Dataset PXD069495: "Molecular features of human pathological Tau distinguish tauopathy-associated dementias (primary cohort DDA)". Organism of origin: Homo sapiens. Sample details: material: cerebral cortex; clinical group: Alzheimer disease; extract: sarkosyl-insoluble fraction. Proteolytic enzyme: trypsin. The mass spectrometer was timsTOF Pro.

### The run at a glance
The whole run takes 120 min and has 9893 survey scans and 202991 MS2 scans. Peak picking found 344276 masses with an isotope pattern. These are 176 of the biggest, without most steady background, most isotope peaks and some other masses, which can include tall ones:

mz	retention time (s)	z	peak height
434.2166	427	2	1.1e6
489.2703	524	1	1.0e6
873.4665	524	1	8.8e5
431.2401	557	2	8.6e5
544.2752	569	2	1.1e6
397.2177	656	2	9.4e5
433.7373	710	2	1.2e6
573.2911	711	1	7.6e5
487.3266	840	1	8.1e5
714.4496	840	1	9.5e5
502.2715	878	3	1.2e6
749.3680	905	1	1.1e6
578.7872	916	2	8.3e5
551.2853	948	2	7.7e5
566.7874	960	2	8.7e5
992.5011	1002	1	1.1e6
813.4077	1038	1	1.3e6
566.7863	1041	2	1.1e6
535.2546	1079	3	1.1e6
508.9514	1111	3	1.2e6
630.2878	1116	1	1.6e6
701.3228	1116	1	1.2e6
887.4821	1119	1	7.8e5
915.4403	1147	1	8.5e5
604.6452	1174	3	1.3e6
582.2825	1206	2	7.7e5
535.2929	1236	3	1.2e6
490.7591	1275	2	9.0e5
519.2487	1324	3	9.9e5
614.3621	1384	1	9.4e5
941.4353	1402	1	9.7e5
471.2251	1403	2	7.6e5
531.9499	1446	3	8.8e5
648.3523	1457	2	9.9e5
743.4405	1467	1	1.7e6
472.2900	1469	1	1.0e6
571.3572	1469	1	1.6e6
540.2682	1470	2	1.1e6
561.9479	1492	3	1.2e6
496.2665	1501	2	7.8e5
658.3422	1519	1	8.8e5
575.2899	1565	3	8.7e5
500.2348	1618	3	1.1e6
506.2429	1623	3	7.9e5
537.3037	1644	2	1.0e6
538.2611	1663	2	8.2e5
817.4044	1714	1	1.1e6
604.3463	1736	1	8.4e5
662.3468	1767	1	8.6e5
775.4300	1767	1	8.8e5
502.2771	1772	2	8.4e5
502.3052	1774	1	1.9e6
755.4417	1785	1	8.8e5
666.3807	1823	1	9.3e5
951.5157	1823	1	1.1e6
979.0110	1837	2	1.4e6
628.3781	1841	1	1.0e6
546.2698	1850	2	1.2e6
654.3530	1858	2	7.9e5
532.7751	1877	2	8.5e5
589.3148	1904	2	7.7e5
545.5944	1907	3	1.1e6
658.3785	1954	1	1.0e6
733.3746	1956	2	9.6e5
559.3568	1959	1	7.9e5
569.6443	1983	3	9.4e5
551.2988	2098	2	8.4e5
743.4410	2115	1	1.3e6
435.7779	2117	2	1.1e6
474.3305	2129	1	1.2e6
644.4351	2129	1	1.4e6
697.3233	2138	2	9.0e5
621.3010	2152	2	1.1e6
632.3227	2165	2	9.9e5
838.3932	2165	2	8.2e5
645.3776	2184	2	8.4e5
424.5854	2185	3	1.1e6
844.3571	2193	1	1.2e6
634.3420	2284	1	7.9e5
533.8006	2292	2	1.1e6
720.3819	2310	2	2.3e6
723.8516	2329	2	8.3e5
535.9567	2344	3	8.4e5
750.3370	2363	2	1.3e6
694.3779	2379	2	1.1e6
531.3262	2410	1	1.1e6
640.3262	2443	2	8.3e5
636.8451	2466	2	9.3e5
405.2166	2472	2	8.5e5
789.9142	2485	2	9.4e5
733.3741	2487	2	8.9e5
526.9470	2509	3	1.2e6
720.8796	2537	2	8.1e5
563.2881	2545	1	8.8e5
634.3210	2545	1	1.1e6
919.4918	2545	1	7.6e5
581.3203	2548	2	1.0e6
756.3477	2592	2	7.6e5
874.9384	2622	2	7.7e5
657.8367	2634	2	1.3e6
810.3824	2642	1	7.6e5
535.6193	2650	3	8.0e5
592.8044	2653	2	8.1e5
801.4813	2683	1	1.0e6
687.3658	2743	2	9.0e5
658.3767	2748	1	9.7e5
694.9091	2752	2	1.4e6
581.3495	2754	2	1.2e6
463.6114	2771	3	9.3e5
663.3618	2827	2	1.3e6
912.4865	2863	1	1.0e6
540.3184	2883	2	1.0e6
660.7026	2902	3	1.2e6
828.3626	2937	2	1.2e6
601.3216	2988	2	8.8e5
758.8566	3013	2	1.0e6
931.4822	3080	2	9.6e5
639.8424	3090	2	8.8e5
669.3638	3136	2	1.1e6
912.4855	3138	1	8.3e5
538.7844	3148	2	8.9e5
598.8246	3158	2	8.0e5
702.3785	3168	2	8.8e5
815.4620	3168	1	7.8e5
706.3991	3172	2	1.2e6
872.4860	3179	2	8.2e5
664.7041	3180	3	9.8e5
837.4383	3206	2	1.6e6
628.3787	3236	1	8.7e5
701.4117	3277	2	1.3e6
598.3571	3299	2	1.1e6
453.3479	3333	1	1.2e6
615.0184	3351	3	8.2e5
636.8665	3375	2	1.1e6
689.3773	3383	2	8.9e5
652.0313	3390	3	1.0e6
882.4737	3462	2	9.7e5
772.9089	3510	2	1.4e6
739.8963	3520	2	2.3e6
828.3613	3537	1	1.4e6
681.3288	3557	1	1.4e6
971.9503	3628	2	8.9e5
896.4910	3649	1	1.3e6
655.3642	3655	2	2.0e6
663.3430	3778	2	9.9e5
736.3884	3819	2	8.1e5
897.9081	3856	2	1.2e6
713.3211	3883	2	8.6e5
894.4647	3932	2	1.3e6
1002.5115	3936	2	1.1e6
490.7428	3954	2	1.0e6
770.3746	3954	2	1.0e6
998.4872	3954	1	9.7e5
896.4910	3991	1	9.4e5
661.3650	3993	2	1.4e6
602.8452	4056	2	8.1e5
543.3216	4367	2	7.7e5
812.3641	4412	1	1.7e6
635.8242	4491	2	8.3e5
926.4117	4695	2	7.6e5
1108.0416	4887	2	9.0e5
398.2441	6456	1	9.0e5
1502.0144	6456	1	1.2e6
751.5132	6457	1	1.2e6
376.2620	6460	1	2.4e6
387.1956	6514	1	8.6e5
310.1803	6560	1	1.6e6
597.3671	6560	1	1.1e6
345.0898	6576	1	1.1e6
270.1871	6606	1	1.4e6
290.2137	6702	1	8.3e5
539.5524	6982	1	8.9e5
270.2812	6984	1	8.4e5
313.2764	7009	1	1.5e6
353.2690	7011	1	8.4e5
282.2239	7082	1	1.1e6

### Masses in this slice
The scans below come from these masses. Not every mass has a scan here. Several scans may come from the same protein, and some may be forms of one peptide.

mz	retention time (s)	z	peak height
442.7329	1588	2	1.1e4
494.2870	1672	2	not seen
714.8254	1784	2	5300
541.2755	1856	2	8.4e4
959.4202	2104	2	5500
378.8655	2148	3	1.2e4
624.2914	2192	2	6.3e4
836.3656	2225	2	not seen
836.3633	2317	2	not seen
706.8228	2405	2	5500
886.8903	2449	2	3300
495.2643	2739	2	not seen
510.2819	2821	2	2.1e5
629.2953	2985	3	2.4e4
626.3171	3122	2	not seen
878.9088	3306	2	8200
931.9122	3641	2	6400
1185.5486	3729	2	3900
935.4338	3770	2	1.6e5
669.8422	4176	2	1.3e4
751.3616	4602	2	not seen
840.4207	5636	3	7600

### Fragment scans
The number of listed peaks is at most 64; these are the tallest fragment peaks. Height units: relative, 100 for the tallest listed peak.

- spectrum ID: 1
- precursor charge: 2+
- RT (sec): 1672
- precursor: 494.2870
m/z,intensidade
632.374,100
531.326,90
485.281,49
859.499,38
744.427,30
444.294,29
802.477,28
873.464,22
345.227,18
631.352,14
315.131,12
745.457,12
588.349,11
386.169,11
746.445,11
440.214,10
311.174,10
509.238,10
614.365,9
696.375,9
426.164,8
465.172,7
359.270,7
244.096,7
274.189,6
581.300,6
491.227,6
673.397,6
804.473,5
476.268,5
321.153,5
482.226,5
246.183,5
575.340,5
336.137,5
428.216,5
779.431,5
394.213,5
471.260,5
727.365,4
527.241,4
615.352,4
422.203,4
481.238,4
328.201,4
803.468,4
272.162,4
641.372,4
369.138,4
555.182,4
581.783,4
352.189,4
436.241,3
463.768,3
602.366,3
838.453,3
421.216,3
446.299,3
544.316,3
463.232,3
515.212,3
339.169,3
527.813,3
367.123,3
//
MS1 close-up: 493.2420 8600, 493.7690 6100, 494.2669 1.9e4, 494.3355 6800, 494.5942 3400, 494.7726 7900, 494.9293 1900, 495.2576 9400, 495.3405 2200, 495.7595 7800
Putative peptide: QGGLTSVAVR
Probability: 99%
Protein: Proteasome subunit alpha type-6 (PSMA6, P60900)
Ions assigned: 272.162 GLT internal, 274.189 y2, 328.201 y3-NH3, 339.169 b4-NH3, 345.227 y3, 440.214 b5-NH3, 444.294 y4, 485.281 parent-H2O²⁺, 527.241 b6-NH3, 531.326 y5, 614.365 y6-H2O, 615.352 y6-NH3, 632.374 y6, 696.375 b8-H2O, 745.457 y7, 802.477 y8, 859.499 y9

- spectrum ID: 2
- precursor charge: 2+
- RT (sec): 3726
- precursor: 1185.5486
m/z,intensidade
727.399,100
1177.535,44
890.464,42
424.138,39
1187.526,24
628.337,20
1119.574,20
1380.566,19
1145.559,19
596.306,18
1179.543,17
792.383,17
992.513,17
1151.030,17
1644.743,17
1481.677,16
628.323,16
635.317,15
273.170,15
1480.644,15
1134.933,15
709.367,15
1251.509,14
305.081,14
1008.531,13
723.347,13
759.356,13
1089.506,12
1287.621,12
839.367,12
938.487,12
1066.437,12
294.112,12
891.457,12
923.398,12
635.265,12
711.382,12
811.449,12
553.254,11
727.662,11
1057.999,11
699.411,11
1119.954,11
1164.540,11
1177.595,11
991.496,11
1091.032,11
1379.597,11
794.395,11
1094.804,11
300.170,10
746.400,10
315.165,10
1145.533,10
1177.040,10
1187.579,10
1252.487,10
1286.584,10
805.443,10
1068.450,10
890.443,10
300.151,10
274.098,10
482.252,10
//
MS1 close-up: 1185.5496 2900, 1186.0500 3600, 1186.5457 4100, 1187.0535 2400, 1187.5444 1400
Putative peptide: IADISQVYTQNAEM(+15.99)RPLGC(+71.04)C(+71.04)
Probability: 65%
Alternative assignments: IADISQVYTQNAEMRP(+15.99)LGC(+71.04)C(+71.04) (10%); none of these (25%)
Localization is not certain.
Protein: Proteasome subunit alpha type-6 (PSMA6, P60900), if the peptide is right
Ions assigned for the leading candidate: 300.151 b3, 315.165 SQV internal, 424.138 y3, 482.252 b5-H2O, 628.337 b6, 727.399 b7, 890.464 b8, 991.496 b9, 1066.437 y8, 1089.506 b19²⁺, 1119.574 b10, 1177.040 parent-NH3²⁺, 1187.526 y10-CH4SO, 1251.509 y10, 1287.621 b12-NH3, 1379.597 y11, 1480.644 y12

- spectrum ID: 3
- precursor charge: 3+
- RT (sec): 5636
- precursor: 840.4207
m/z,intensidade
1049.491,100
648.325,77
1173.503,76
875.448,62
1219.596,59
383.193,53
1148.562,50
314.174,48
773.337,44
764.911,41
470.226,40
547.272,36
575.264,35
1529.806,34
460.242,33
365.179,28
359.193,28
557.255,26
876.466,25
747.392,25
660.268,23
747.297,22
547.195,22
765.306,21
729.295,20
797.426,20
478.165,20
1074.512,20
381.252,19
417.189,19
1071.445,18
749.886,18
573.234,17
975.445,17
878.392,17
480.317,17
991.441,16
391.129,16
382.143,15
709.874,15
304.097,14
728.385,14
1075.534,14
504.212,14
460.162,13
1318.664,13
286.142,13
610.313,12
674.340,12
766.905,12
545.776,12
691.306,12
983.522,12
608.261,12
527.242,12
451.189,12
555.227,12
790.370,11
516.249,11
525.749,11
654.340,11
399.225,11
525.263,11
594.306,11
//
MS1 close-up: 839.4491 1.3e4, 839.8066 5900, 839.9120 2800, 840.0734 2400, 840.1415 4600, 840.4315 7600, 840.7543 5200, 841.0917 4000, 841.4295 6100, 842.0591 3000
Putative peptide: (+42.01)-AISSSSC(+71.04)ELPLVAVC(+71.04)QVTSTPDK
Probability: 99%
Protein: Deaminated glutathione amidase (NIT1, Q86X76)
Ions assigned: 286.142 STP internal, 304.097 C(+71.04)E internal, 314.174 b3, 359.193 y3, 381.252 PLVA internal, 383.193 b4-H2O, 391.129 SC(+71.04)E internal, 460.242 y4, 470.226 b5-H2O, 478.165 SSC(+71.04)E internal, 480.317 PLVAV internal, 504.212 SC(+71.04)EL internal, 516.249 y9-H2O²⁺, 547.272 y5, 557.255 b6-H2O, 575.264 b6, 610.313 y11²⁺, 648.325 y6, 747.392 y7, 764.911 y14²⁺, 875.448 y8, 991.441 b9, 1049.491 y9, 1148.562 y10, 1219.596 y11, 1318.664 y12

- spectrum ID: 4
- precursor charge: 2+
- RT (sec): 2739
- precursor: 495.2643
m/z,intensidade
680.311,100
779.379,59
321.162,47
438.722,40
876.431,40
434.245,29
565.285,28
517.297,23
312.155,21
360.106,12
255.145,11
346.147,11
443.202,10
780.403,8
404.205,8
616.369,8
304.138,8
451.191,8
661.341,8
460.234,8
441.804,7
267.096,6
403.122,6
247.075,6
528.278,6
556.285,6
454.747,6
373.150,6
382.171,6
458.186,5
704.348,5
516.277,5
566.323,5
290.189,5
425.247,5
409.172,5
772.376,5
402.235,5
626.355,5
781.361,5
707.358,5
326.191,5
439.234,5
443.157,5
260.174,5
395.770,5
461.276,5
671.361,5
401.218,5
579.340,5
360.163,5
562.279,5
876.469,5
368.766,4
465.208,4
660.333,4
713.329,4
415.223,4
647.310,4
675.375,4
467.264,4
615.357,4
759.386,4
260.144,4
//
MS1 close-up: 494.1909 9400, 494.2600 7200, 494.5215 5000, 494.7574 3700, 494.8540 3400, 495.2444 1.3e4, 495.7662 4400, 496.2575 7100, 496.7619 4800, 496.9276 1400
Putative peptide: IPVDMLC(+71.04)K
Probability: 99%
Protein: Proteasome subunit alpha type-6 (PSMA6, P60900)
Ions assigned: 247.075 DM internal, 304.138 y2-NH3, 312.155 PVD internal, 321.162 y2, 346.147 VDM internal, 360.163 DML internal, 425.247 b4, 434.245 y3, 438.722 y7²⁺, 556.285 b5, 565.285 y4, 680.311 y5, 779.379 y6, 876.431 y7

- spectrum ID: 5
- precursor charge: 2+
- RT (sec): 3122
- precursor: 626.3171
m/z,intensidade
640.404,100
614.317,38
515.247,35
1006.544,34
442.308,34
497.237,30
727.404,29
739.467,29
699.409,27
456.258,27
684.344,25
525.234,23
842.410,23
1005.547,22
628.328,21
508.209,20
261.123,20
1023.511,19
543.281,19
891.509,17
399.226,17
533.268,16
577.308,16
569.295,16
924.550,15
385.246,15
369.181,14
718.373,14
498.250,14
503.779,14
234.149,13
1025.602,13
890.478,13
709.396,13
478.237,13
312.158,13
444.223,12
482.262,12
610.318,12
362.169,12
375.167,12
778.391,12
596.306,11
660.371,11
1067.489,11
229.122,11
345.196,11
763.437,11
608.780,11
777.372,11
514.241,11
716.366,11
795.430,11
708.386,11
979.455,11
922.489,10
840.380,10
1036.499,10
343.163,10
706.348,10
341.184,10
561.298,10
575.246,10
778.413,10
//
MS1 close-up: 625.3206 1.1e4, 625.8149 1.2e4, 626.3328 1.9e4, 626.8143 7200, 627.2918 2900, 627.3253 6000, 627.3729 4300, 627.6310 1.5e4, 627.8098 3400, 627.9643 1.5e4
Putative peptide: IADISQVYTQN
Probability: 99%
Protein: Proteasome subunit alpha type-6 (PSMA6, P60900)
Ions assigned: 261.123 y2, 362.169 y3, 482.262 b5-H2O, 508.209 y4-NH3, 525.234 y4, 610.318 b6-H2O, 628.328 b6, 699.409 a7, 709.396 b7-H2O, 727.404 b7, 890.478 b8, 1067.489 y9

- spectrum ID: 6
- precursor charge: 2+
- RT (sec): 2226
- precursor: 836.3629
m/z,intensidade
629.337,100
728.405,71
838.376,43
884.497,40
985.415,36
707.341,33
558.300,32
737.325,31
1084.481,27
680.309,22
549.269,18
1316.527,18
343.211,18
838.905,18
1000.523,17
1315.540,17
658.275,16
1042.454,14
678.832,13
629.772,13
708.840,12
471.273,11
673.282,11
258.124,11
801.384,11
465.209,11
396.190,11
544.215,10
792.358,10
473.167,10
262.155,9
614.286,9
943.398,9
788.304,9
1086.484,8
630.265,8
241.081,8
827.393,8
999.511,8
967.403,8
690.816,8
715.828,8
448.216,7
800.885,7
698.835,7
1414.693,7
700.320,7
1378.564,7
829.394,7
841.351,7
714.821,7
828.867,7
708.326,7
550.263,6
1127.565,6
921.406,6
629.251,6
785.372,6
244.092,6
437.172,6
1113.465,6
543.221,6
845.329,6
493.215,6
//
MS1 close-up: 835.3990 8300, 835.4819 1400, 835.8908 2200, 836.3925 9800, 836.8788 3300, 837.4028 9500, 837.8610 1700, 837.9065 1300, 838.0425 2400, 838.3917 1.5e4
Putative peptide: ENIGC(+71.04)VM(+15.99)TGMTADSR
Probability: 99%
Protein: Proteasome subunit alpha type-6 (PSMA6, P60900)
Ions assigned: 244.092 b2, 262.155 y2, 396.190 b4-H2O, 448.216 y4, 493.215 y9²⁺, 549.269 y5, 629.772 y11²⁺, 658.275 y12²⁺, 680.309 y6, 714.821 y13²⁺, 737.325 y7, 838.376 y8, 967.403 y9-H2O, 985.415 y9, 1084.481 y10, 1315.540 y12

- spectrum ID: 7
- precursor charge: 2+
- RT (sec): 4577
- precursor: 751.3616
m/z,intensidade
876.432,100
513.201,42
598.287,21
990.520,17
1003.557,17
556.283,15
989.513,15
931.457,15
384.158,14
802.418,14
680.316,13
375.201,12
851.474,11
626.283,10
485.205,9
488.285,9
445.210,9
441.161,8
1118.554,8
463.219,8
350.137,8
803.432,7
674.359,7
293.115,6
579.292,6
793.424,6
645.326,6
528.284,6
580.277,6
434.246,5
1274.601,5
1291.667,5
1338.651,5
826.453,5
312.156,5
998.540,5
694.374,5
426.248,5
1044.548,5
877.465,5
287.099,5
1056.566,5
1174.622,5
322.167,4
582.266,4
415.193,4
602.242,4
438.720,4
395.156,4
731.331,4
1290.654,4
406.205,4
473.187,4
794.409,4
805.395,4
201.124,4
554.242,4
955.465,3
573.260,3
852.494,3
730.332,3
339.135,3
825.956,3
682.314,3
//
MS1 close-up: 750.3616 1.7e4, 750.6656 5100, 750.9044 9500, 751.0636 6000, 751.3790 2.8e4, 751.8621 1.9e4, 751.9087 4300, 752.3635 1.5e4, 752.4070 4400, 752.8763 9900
Relative to scan 4, this peptide measures about 512.19 Da heavier. Recurring here: that scan's y3, y5, y7 and y7²⁺.
Putative peptide: YGYEIPVDMLC(+71.04)K
Probability: 99%
Protein: Proteasome subunit alpha type-6 (PSMA6, P60900)
Ions assigned: 312.156 PVD internal, 350.137 GYE internal, 384.158 b3, 434.246 y3, 438.720 y7²⁺, 463.219 GYEI internal, 485.205 a4, 513.201 b4, 556.283 PVDML internal, 598.287 a5, 626.283 b5, 680.316 y5, 730.332 PVDMLC(+71.04) internal, 876.432 y7, 989.513 y8, 990.520 y8 iso1, 1118.554 y9, 1338.651 y11
Another precursor seems to contribute: EVDDLEQWIAER, charge 2, m/z 751.86; its peaks: 375.201 y3, 488.285 y4, 802.418 y6, 1044.548 y8, 1274.601 y10

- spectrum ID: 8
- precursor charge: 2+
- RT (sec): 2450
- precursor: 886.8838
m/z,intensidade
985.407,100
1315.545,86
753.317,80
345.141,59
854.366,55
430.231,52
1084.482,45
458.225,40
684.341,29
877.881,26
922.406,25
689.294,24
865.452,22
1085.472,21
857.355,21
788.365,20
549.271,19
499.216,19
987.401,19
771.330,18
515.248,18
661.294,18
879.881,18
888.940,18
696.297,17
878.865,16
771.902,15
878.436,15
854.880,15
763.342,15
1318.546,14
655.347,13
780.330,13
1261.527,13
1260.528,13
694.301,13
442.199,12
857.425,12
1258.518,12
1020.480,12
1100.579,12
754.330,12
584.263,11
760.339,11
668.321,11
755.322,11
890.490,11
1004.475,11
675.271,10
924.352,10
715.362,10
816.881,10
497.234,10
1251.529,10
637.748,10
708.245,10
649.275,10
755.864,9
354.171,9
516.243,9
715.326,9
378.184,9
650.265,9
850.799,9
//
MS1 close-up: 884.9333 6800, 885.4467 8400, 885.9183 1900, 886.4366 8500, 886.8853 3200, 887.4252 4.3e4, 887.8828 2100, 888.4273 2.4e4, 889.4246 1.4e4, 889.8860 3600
Against scan 6, the neutral mass is about 101.04 Da heavier. Recurring here: scan 6's y5, y9, y10 and y12. Moved by the same mass: scan 6's b2 to 345.141 (b3 here).
Putative peptide: TENIGC(+71.04)VMTGM(+15.99)TADSR
Probability: 99%
Protein: Proteasome subunit alpha type-6 (PSMA6, P60900)
Ions assigned: 345.141 b3, 430.231 a4, 458.225 b4, 497.234 b5-H2O, 515.248 b5, 549.271 y5, 649.275 y12-H2O²⁺, 661.294 a6, 689.294 b6, 696.297 y6, 753.317 y7, 771.330 b7-NH3, 788.365 b7, 854.366 y8, 854.880 parent-CH4SO²⁺, 877.881 parent-H2O²⁺, 985.407 y9, 1020.480 y10-CH4SO, 1084.482 y10, 1258.518 y11, 1315.545 y12

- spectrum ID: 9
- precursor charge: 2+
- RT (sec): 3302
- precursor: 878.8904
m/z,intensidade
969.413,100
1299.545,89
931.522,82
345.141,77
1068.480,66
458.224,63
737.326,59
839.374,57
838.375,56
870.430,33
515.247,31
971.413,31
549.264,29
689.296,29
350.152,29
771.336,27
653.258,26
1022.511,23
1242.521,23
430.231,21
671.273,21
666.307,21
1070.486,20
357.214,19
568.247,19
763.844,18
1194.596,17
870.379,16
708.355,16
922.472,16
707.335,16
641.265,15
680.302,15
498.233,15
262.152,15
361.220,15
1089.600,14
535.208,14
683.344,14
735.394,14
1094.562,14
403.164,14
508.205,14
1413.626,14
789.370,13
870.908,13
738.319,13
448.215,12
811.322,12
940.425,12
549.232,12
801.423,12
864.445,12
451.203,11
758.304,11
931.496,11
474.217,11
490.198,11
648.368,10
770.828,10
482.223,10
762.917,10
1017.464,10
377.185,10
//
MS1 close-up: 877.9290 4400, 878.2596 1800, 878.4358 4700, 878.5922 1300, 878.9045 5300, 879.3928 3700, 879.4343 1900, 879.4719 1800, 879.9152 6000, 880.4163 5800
Compared with scan 8, this peptide measures about 15.99 Da lighter. Recurring here: scan 8's b3, b4, b5, b6 and y5. Shifted by that mass: that scan's y6 to 680.302, y7 to 737.326, y8 to 838.375, y9 to 969.413, y10 to 1068.480.
Putative peptide: TENIGC(+71.04)VMTGMTADSR
Probability: 99%
Protein: Proteasome subunit alpha type-6 (PSMA6, P60900)
Ions assigned: 262.152 y2, 345.141 b3, 430.231 a4, 448.215 y4, 458.224 b4, 515.247 b5, 549.264 y5, 641.265 y12-H2O²⁺, 671.273 b6-H2O, 680.302 y6, 689.296 b6, 737.326 y7, 763.844 y14²⁺, 771.336 b7-NH3, 838.375 y8, 839.374 y8 iso1, 870.379 parent-NH3²⁺, 969.413 y9, 1068.480 y10, 1242.521 y11, 1299.545 y12

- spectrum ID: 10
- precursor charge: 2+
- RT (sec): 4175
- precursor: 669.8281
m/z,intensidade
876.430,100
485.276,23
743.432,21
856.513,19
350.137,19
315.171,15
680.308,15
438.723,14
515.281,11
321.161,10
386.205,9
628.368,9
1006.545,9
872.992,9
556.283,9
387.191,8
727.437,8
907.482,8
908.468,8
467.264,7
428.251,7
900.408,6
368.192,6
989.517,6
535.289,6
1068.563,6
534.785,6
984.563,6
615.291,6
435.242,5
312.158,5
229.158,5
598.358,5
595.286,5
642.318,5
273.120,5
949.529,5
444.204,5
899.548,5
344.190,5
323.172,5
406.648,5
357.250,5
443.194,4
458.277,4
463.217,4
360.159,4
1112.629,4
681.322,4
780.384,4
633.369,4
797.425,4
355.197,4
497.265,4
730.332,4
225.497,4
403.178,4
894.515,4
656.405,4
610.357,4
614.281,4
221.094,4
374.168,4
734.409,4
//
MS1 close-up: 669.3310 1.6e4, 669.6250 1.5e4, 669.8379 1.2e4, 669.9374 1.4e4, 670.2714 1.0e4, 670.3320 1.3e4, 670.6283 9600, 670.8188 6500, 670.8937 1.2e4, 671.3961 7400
Relative to scan 7, the neutral mass is about 163.07 Da lighter. The peaks in common include that scan's y5, y7, y7²⁺ and y8. Shifted by that mass: that scan's b3 to 221.094 (b2 here), b4 to 350.137 (b3 here), b5 to 463.217 (b4 here).
Putative peptide: GYEIPVDMLC(+71.04)K
Probability: 98%
Protein: Proteasome subunit alpha type-6 (PSMA6, P60900)
Ions assigned: 221.094 b2, 312.158 PVD internal, 321.161 y2, 350.137 b3, 360.159 DML internal, 438.723 y7²⁺, 443.194 PVDM internal, 463.217 b4, 556.283 PVDML internal, 680.308 y5, 730.332 PVDMLC(+71.04) internal, 876.430 y7, 989.517 y8

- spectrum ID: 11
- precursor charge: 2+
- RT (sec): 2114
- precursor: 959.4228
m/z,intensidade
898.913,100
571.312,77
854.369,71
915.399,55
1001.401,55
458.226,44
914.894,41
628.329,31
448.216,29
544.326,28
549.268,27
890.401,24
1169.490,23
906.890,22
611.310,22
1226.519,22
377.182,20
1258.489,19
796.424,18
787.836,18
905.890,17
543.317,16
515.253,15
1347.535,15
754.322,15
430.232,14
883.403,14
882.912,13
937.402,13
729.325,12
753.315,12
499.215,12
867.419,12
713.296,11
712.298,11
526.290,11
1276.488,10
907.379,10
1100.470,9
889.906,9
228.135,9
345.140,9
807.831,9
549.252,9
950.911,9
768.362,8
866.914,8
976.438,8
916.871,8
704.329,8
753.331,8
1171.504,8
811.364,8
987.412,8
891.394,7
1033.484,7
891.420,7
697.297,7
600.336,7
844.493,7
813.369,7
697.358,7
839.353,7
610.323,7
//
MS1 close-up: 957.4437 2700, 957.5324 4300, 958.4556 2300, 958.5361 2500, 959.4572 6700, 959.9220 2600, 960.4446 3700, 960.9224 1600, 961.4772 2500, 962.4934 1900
Relative to scan 8, the neutral mass is about 145.08 Da heavier. Shared peaks include that scan's y5, y7 and y8.
Putative peptide: ITENIGC(+71.04)VM(+31.99)TGM(+15.99)TADSR
Probability: 90%
Protein: Proteasome subunit alpha type-6 (PSMA6, P60900)
Ions assigned: 345.140 TEN internal, 377.182 y3, 430.232 a4, 448.216 y4, 458.226 b4, 543.317 a5, 549.268 y5, 571.312 b5, 600.336 a6, 610.323 b6-H2O, 611.310 b6-NH3, 628.329 b6, 753.315 y7, 787.836 y14²⁺, 854.369 y8, 950.911 parent-NH3²⁺, 1226.519 y11-CH4SO, 1347.535 y12

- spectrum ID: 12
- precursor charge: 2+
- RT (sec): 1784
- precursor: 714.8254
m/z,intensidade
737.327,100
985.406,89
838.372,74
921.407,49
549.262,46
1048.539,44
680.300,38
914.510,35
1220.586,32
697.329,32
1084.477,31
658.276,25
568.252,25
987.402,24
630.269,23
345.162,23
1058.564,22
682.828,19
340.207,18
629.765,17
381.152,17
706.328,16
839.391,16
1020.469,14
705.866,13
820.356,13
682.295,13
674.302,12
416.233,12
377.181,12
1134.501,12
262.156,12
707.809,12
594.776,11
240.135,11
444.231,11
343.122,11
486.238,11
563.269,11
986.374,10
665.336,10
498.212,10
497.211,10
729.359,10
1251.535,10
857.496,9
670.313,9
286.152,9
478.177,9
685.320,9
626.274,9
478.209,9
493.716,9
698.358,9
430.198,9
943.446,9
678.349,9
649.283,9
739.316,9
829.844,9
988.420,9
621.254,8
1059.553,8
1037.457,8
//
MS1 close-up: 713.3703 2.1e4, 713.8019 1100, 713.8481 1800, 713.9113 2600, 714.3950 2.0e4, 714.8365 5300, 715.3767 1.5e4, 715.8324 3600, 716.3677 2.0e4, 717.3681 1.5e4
Against scan 6, this peptide measures about 243.08 Da lighter. Recurring here: scan 6's y5, y6, y7, y8, y9, y10, y11²⁺ and y12²⁺.
Putative peptide: IGC(+71.04)VM(+15.99)TGMTADSR
Probability: 99%
Protein: Proteasome subunit alpha type-6 (PSMA6, P60900)
Ions assigned: 262.156 y2, 345.162 b3, 377.181 y3, 416.233 a4, 430.198 y4-H2O, 444.231 b4, 478.177 GC(+71.04)VM(+15.99) internal, 549.262 y5, 621.254 y11-NH3²⁺, 626.274 y12-CH4SO²⁺, 629.765 y11²⁺, 630.269 y11²⁺ iso1, 658.276 y12²⁺, 674.302 b6-H2O, 680.300 y6, 737.327 y7, 820.356 y8-H2O, 838.372 y8, 921.407 y9-CH4SO, 985.406 y9, 1084.477 y10

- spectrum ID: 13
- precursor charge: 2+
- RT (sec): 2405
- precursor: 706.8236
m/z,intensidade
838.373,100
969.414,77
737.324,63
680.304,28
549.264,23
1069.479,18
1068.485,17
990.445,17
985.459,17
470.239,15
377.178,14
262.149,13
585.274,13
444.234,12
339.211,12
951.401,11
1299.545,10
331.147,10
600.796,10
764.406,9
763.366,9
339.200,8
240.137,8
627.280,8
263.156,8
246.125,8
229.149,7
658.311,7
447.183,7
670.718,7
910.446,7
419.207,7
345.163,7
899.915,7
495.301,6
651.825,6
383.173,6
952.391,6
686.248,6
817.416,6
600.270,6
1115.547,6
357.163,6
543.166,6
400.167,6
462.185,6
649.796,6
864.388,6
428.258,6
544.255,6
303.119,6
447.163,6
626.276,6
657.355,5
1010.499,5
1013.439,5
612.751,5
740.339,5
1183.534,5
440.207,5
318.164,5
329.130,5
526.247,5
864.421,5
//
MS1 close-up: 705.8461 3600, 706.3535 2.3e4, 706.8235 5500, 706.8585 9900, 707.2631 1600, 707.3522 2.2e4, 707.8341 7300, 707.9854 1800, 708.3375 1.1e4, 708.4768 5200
Compared with scan 12, the neutral mass is about 16.00 Da lighter. Recurring here: that scan's b3, b4, y2, y3, y5, y6, y7 and y8. Shifted by that mass: that scan's y9 to 969.414, y10 to 1068.485.
Putative peptide: IGC(+71.04)VMTGMTADSR
Probability: 99%
Protein: Proteasome subunit alpha type-6 (PSMA6, P60900)
Ions assigned: 262.149 y2, 331.147 GC(+71.04)V internal, 345.163 b3, 377.178 y3, 444.234 b4, 462.185 GC(+71.04)VM internal, 549.264 y5, 658.311 b6-H2O, 680.304 y6, 737.324 y7, 838.373 y8, 864.388 b8, 951.401 y9-H2O, 952.391 y9-NH3, 969.414 y9, 1068.485 y10, 1069.479 y10 iso1, 1299.545 y12

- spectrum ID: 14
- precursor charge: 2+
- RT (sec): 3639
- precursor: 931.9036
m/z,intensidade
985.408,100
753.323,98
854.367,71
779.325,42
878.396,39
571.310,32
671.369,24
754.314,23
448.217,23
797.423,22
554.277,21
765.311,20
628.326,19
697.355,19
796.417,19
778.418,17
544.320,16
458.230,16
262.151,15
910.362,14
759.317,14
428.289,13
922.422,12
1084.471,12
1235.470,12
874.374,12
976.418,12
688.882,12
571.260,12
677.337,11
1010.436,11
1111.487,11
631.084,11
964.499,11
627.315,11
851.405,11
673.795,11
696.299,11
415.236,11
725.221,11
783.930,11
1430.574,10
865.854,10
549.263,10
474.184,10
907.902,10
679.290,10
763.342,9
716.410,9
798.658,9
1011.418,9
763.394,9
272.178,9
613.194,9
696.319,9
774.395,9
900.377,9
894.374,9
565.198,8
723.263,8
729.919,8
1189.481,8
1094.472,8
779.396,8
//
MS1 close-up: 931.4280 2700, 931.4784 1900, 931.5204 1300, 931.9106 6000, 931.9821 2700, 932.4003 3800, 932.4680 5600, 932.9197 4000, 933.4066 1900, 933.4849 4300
Against scan 11, this peptide measures about 55.04 Da lighter. The peaks in common include scan 11's b4, b5, b6, y4, y5, y7 and y8.
Putative peptide: ITENIGC(+47.98)VMTGM(+15.99)TADSR
Probability: 90%
Protein: Proteasome subunit alpha type-6 (PSMA6, P60900)
Ions assigned: 262.151 y2, 448.217 y4, 458.230 b4, 549.263 y5, 554.277 b5-NH3, 571.310 b5, 628.326 b6, 696.299 y6, 753.323 y7, 779.325 b7, 854.367 y8, 878.396 b8, 985.408 y9, 1084.471 y10, 1235.470 y11

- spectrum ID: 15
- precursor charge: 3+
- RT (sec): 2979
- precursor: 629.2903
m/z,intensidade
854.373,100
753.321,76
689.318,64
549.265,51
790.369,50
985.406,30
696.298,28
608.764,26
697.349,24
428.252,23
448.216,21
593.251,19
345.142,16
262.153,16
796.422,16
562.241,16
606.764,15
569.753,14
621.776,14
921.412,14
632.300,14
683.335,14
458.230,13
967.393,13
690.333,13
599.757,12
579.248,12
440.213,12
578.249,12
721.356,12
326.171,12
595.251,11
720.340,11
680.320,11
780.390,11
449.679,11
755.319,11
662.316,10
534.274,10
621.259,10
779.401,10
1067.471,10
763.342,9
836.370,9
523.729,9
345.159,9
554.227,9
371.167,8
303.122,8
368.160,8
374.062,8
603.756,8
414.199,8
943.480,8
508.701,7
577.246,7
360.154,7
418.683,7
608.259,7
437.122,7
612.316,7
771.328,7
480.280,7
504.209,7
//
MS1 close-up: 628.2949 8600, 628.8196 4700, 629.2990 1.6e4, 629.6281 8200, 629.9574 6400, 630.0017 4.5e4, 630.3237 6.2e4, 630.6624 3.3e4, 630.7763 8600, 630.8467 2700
Relative to scan 14, the neutral mass is about 23.06 Da heavier. Recurring here: that scan's b4, y2, y4, y5, y6, y7, y8 and y9.
Putative peptide: ITENIGC(+71.04)VMTGM(+15.99)TADSR
Probability: 99%
Protein: Proteasome subunit alpha type-6 (PSMA6, P60900)
Ions assigned: 262.153 y2, 326.171 b3-H2O, 345.142 TEN internal, 345.159 IGC(+71.04) internal, 360.154 y3-NH3, 368.160 y7-H2O²⁺, 414.199 ENIG internal, 418.683 y8-H2O²⁺, 440.213 b4-H2O, 448.216 y4, 458.230 b4, 549.265 y5, 621.259 y11-NH3²⁺, 632.300 y6-CH4SO, 696.298 y6, 753.321 y7, 790.369 y8-CH4SO, 836.370 y15²⁺, 854.373 y8, 921.412 y9-CH4SO, 967.393 y9-H2O, 985.406 y9, 1067.471 y10-NH3

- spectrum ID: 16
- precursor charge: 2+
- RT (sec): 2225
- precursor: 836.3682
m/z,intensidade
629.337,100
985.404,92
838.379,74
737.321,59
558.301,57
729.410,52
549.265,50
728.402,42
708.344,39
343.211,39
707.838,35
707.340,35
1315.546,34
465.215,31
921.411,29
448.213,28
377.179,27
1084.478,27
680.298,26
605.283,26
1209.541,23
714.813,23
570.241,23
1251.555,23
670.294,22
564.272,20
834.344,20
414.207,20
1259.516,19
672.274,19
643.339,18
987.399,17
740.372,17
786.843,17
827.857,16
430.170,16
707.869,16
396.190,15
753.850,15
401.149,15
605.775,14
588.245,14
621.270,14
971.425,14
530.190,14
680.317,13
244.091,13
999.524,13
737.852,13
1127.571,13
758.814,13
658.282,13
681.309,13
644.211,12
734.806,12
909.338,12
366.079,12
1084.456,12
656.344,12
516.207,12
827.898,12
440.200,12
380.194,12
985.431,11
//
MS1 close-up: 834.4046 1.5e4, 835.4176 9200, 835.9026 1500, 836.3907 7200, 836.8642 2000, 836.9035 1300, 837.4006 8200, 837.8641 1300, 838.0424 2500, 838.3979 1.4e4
Same precursor as scan 6 and at about the same time. Shared peaks include scan 6's y6, y7, y8, y9, y10, y12, y12²⁺ and y13²⁺.
Putative peptide: ENIGC(+71.04)VM(+15.99)TGMTADSR
Probability: 99%
Protein: Proteasome subunit alpha type-6 (PSMA6, P60900)
Ions assigned: 244.091 b2, 377.179 y3, 396.190 b4-H2O, 448.213 y4, 549.265 y5, 570.241 b5-H2O, 588.245 b5, 658.282 y12²⁺, 670.294 b6-NH3, 680.298 y6, 714.813 y13²⁺, 737.321 y7, 827.857 parent-NH3²⁺, 834.344 b7, 838.379 y8, 921.411 y9-CH4SO, 985.404 y9, 1084.478 y10, 1315.546 y12

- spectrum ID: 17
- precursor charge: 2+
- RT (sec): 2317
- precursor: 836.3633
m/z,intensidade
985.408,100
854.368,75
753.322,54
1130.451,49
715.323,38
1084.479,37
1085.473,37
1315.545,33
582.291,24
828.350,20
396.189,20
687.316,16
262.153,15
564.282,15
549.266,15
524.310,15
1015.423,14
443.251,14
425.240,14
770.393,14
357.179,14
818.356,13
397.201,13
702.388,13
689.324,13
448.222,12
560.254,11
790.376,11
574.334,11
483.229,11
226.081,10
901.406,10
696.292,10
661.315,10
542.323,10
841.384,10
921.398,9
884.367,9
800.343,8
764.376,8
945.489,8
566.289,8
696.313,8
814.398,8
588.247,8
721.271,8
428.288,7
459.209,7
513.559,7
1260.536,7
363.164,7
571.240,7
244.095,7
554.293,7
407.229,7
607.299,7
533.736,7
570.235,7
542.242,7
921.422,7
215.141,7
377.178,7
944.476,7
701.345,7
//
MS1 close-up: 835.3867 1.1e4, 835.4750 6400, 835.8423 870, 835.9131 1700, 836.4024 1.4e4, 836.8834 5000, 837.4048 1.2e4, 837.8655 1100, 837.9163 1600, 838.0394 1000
Same precursor as scan 6, but 2 min later. A modification may sit on another residue here, which would move the fragments between the two sites. Shared peaks include that scan's b2, y2, y4, y5, y9, y10 and y12.
Putative peptide: ENIGC(+71.04)VMTGM(+15.99)TADSR
Probability: 99%
Protein: Proteasome subunit alpha type-6 (PSMA6, P60900)
Ions assigned: 226.081 b2-H2O, 244.095 b2, 262.153 y2, 357.179 b3, 377.178 y3, 396.189 b4-H2O, 448.222 y4, 533.736 y10-H2O²⁺, 549.266 y5, 560.254 a5, 570.235 b5-H2O, 588.247 b5, 687.316 b6, 689.324 y7-CH4SO, 696.292 y6, 753.322 y7, 790.376 y8-CH4SO, 800.343 b7-H2O, 818.356 b7, 854.368 y8, 901.406 b8-H2O, 985.408 y9, 1084.479 y10, 1315.545 y12

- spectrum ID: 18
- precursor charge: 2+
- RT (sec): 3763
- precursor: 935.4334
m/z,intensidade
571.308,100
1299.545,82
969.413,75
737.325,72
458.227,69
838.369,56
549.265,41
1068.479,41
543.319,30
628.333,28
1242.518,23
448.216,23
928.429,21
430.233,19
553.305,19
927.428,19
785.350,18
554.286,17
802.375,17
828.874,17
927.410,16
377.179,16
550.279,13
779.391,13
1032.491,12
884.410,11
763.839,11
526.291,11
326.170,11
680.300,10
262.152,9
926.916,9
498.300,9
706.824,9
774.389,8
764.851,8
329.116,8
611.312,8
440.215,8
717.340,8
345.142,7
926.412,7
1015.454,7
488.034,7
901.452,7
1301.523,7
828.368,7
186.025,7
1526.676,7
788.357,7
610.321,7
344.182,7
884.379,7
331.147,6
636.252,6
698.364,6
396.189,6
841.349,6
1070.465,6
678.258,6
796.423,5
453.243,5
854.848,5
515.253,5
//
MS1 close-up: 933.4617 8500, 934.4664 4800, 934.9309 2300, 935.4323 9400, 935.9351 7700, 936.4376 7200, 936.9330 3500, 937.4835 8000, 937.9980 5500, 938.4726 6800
Relative to scan 15, the neutral mass is about 16.00 Da lighter. The peaks in common include scan 15's b4, y2, y4 and y5. Shifted by that mass, divided by the ion's charge: that scan's y6 to 680.300, y7 to 737.325, y8 to 838.369, y9 to 969.413, y15²⁺ to 828.368.
Putative peptide: ITENIGC(+71.04)VMTGMTADSR
Probability: 99%
Protein: Proteasome subunit alpha type-6 (PSMA6, P60900)
Ions assigned: 262.152 y2, 326.170 b3-H2O, 331.147 GC(+71.04)V internal, 344.182 b3, 345.142 TEN internal, 377.179 y3, 430.233 a4, 440.215 b4-H2O, 448.216 y4, 458.227 b4, 549.265 y5, 553.305 b5-H2O, 554.286 b5-NH3, 571.308 b5, 610.321 b6-H2O, 611.312 b6-NH3, 628.333 b6, 680.300 y6, 706.824 y13²⁺, 737.325 y7, 763.839 y14²⁺, 785.350 b7-NH3, 802.375 b7, 828.368 y15²⁺, 838.369 y8, 884.410 b8-NH3, 901.452 b8, 926.412 parent-H2O²⁺, 926.916 parent-NH3²⁺, 927.410 parent-NH3²⁺ iso1, 969.413 y9, 1015.454 b9-NH3, 1032.491 b9, 1068.479 y10, 1242.518 y11, 1299.545 y12, 1526.676 y14

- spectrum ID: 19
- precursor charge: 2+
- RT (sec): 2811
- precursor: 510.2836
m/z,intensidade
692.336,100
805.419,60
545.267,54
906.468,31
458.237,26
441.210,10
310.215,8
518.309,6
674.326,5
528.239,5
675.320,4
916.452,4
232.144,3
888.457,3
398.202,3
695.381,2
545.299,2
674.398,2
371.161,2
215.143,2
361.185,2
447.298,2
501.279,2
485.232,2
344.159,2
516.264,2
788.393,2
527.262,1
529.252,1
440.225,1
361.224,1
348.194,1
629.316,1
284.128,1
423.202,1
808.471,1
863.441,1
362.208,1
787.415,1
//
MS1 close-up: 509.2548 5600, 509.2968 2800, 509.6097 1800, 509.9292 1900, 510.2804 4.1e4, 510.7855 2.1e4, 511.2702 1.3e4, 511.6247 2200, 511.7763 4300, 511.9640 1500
Putative peptide: ITIFSPEGR
Probability: 99%
Protein: Proteasome subunit alpha type-6 (PSMA6, P60900)
Ions assigned: 215.143 b2, 232.144 y2, 310.215 b3-H2O, 344.159 y3-NH3, 348.194 IFS internal, 361.185 y3, 362.208 TIF internal, 440.225 y4-H2O, 441.210 y4-NH3, 458.237 y4, 501.279 parent-H2O²⁺, 527.262 y5-H2O, 528.239 y5-NH3, 545.267 y5, 674.326 y6-H2O, 675.320 y6-NH3, 692.336 y6, 787.415 y7-H2O, 788.393 y7-NH3, 805.419 y7, 888.457 y8-H2O, 906.468 y8

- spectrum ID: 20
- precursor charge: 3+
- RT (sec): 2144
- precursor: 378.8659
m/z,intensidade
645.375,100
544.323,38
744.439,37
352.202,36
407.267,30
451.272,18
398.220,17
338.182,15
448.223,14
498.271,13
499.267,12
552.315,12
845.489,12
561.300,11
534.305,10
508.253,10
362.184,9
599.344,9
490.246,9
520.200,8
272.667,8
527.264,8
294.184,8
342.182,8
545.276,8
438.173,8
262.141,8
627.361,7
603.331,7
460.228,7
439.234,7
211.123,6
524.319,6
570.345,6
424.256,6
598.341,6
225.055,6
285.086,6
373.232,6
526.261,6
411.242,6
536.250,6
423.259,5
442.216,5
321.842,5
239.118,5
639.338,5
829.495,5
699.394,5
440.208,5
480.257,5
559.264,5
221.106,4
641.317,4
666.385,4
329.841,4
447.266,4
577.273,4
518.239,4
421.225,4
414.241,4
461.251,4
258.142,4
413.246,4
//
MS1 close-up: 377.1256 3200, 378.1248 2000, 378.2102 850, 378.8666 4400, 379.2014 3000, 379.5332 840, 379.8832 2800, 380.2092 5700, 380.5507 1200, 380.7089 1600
Putative peptide: DSSTVTHLFK
Probability: 99%
Protein: Proteasome subunit alpha type-6 (PSMA6, P60900)
Ions assigned: 272.667 y4²⁺, 294.184 y2, 338.182 VTH internal, 352.202 THL internal, 398.220 HLF internal, 407.267 y3, 414.241 y7-H2O²⁺, 439.234 TVTH internal, 451.272 VTHL internal, 499.267 THLF internal, 544.323 y4, 627.361 y5-H2O, 645.375 y5, 744.439 y6, 845.489 y7

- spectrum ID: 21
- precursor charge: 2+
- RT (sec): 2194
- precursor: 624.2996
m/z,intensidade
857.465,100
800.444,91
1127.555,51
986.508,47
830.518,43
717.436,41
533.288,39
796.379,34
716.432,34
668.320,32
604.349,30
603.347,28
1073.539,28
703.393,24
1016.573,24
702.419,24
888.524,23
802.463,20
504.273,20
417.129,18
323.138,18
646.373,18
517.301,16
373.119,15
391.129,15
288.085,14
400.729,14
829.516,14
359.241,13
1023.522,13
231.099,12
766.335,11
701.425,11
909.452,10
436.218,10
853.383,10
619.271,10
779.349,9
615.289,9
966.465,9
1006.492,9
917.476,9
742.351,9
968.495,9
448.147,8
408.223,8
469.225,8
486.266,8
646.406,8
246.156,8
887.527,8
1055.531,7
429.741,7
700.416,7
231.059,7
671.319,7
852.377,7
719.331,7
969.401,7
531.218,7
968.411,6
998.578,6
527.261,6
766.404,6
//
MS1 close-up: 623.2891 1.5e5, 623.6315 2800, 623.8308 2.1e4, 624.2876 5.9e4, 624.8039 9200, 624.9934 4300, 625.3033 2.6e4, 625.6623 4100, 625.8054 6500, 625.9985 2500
Putative peptide: C(+71.04)SEGPGLC(+71.04)LAR
Probability: 99%
Protein: Deaminated glutathione amidase (NIT1, Q86X76)
Ions assigned: 246.156 y2, 359.241 y3, 373.119 b3-H2O, 391.129 b3, 400.729 y7²⁺, 448.147 b4, 533.288 y4, 615.289 parent-H2O²⁺, 646.373 y5, 703.393 y6, 800.444 y7, 857.465 y8, 968.495 y9-H2O, 986.508 y9, 1055.531 y10-H2O, 1073.539 y10

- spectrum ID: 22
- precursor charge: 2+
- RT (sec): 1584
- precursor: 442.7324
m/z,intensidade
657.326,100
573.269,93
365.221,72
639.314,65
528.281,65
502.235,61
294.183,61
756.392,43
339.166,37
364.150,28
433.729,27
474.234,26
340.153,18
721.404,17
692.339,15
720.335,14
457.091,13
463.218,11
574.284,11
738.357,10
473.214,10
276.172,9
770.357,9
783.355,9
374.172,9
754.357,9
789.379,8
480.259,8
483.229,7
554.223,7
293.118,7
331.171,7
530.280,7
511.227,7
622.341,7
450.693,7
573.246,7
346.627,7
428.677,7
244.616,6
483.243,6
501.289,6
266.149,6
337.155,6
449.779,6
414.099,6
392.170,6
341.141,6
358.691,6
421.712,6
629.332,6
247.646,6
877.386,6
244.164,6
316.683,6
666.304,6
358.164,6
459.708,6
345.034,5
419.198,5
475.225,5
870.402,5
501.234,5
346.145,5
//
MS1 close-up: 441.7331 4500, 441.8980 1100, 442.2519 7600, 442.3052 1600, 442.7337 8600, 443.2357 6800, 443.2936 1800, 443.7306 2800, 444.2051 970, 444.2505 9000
Putative peptide: QVEYAFK
Probability: 99%
Protein: Proteasome subunit alpha type-6 (PSMA6, P60900)
Ions assigned: 276.172 y2-H2O, 294.183 y2, 339.166 b3-H2O, 340.153 b3-NH3, 364.150 EYA internal, 365.221 y3, 433.729 parent-H2O²⁺, 463.218 VEYA internal, 502.235 b4-H2O, 528.281 y4, 573.269 b5-H2O, 639.314 y5-H2O, 657.326 y5, 720.335 b6-H2O, 738.357 b6, 756.392 y6

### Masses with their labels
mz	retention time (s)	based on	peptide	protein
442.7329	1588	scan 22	QVEYAFK	PSMA6
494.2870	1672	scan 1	QGGLTSVAVR	PSMA6
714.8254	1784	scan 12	IGC(+71.04)VM(+15.99)TGMTADSR	PSMA6
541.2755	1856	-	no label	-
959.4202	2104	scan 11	ITENIGC(+71.04)VM(+31.99)TGM(+15.99)TADSR	PSMA6
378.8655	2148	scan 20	DSSTVTHLFK	PSMA6
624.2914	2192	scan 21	C(+71.04)SEGPGLC(+71.04)LAR	NIT1
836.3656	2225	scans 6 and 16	ENIGC(+71.04)VM(+15.99)TGMTADSR	PSMA6
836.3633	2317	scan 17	ENIGC(+71.04)VMTGM(+15.99)TADSR	PSMA6
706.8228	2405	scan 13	IGC(+71.04)VMTGMTADSR	PSMA6
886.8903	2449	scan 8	TENIGC(+71.04)VMTGM(+15.99)TADSR	PSMA6
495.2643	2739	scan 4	IPVDMLC(+71.04)K	PSMA6
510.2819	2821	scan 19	ITIFSPEGR	PSMA6
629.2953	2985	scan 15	ITENIGC(+71.04)VMTGM(+15.99)TADSR	PSMA6
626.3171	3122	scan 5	IADISQVYTQN	PSMA6
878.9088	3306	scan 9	TENIGC(+71.04)VMTGMTADSR	PSMA6
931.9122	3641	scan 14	ITENIGC(+47.98)VMTGM(+15.99)TADSR	PSMA6
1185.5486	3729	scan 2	IADISQVYTQNAEM(+15.99)RPLGC(+71.04)C(+71.04) (uncertain)	PSMA6, if the peptide is right
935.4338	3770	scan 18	ITENIGC(+71.04)VMTGMTADSR	PSMA6
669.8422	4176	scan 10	GYEIPVDMLC(+71.04)K	PSMA6
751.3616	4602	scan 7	YGYEIPVDMLC(+71.04)K	PSMA6
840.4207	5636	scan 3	(+42.01)-AISSSSC(+71.04)ELPLVAVC(+71.04)QVTSTPDK	NIT1

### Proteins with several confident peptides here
- Scans 1, 4, 5, 6, 7, 8, 9, 10, 11, 12, 13, 14, 15, 16, 17, 18, 19, 20 and 22: 12 peptides of Proteasome subunit alpha type-6 (PSMA6, P60900). These scans cover residues 13-21, 24-30, 34-43, 62-88, 105-116 and 118-128 of its 246 residues. Scan 2 may belong here too.
- Scans 3 and 21: 2 peptides of Deaminated glutathione amidase (NIT1, Q86X76). These scans cover residues 38-60 and 285-295 of its 327 residues.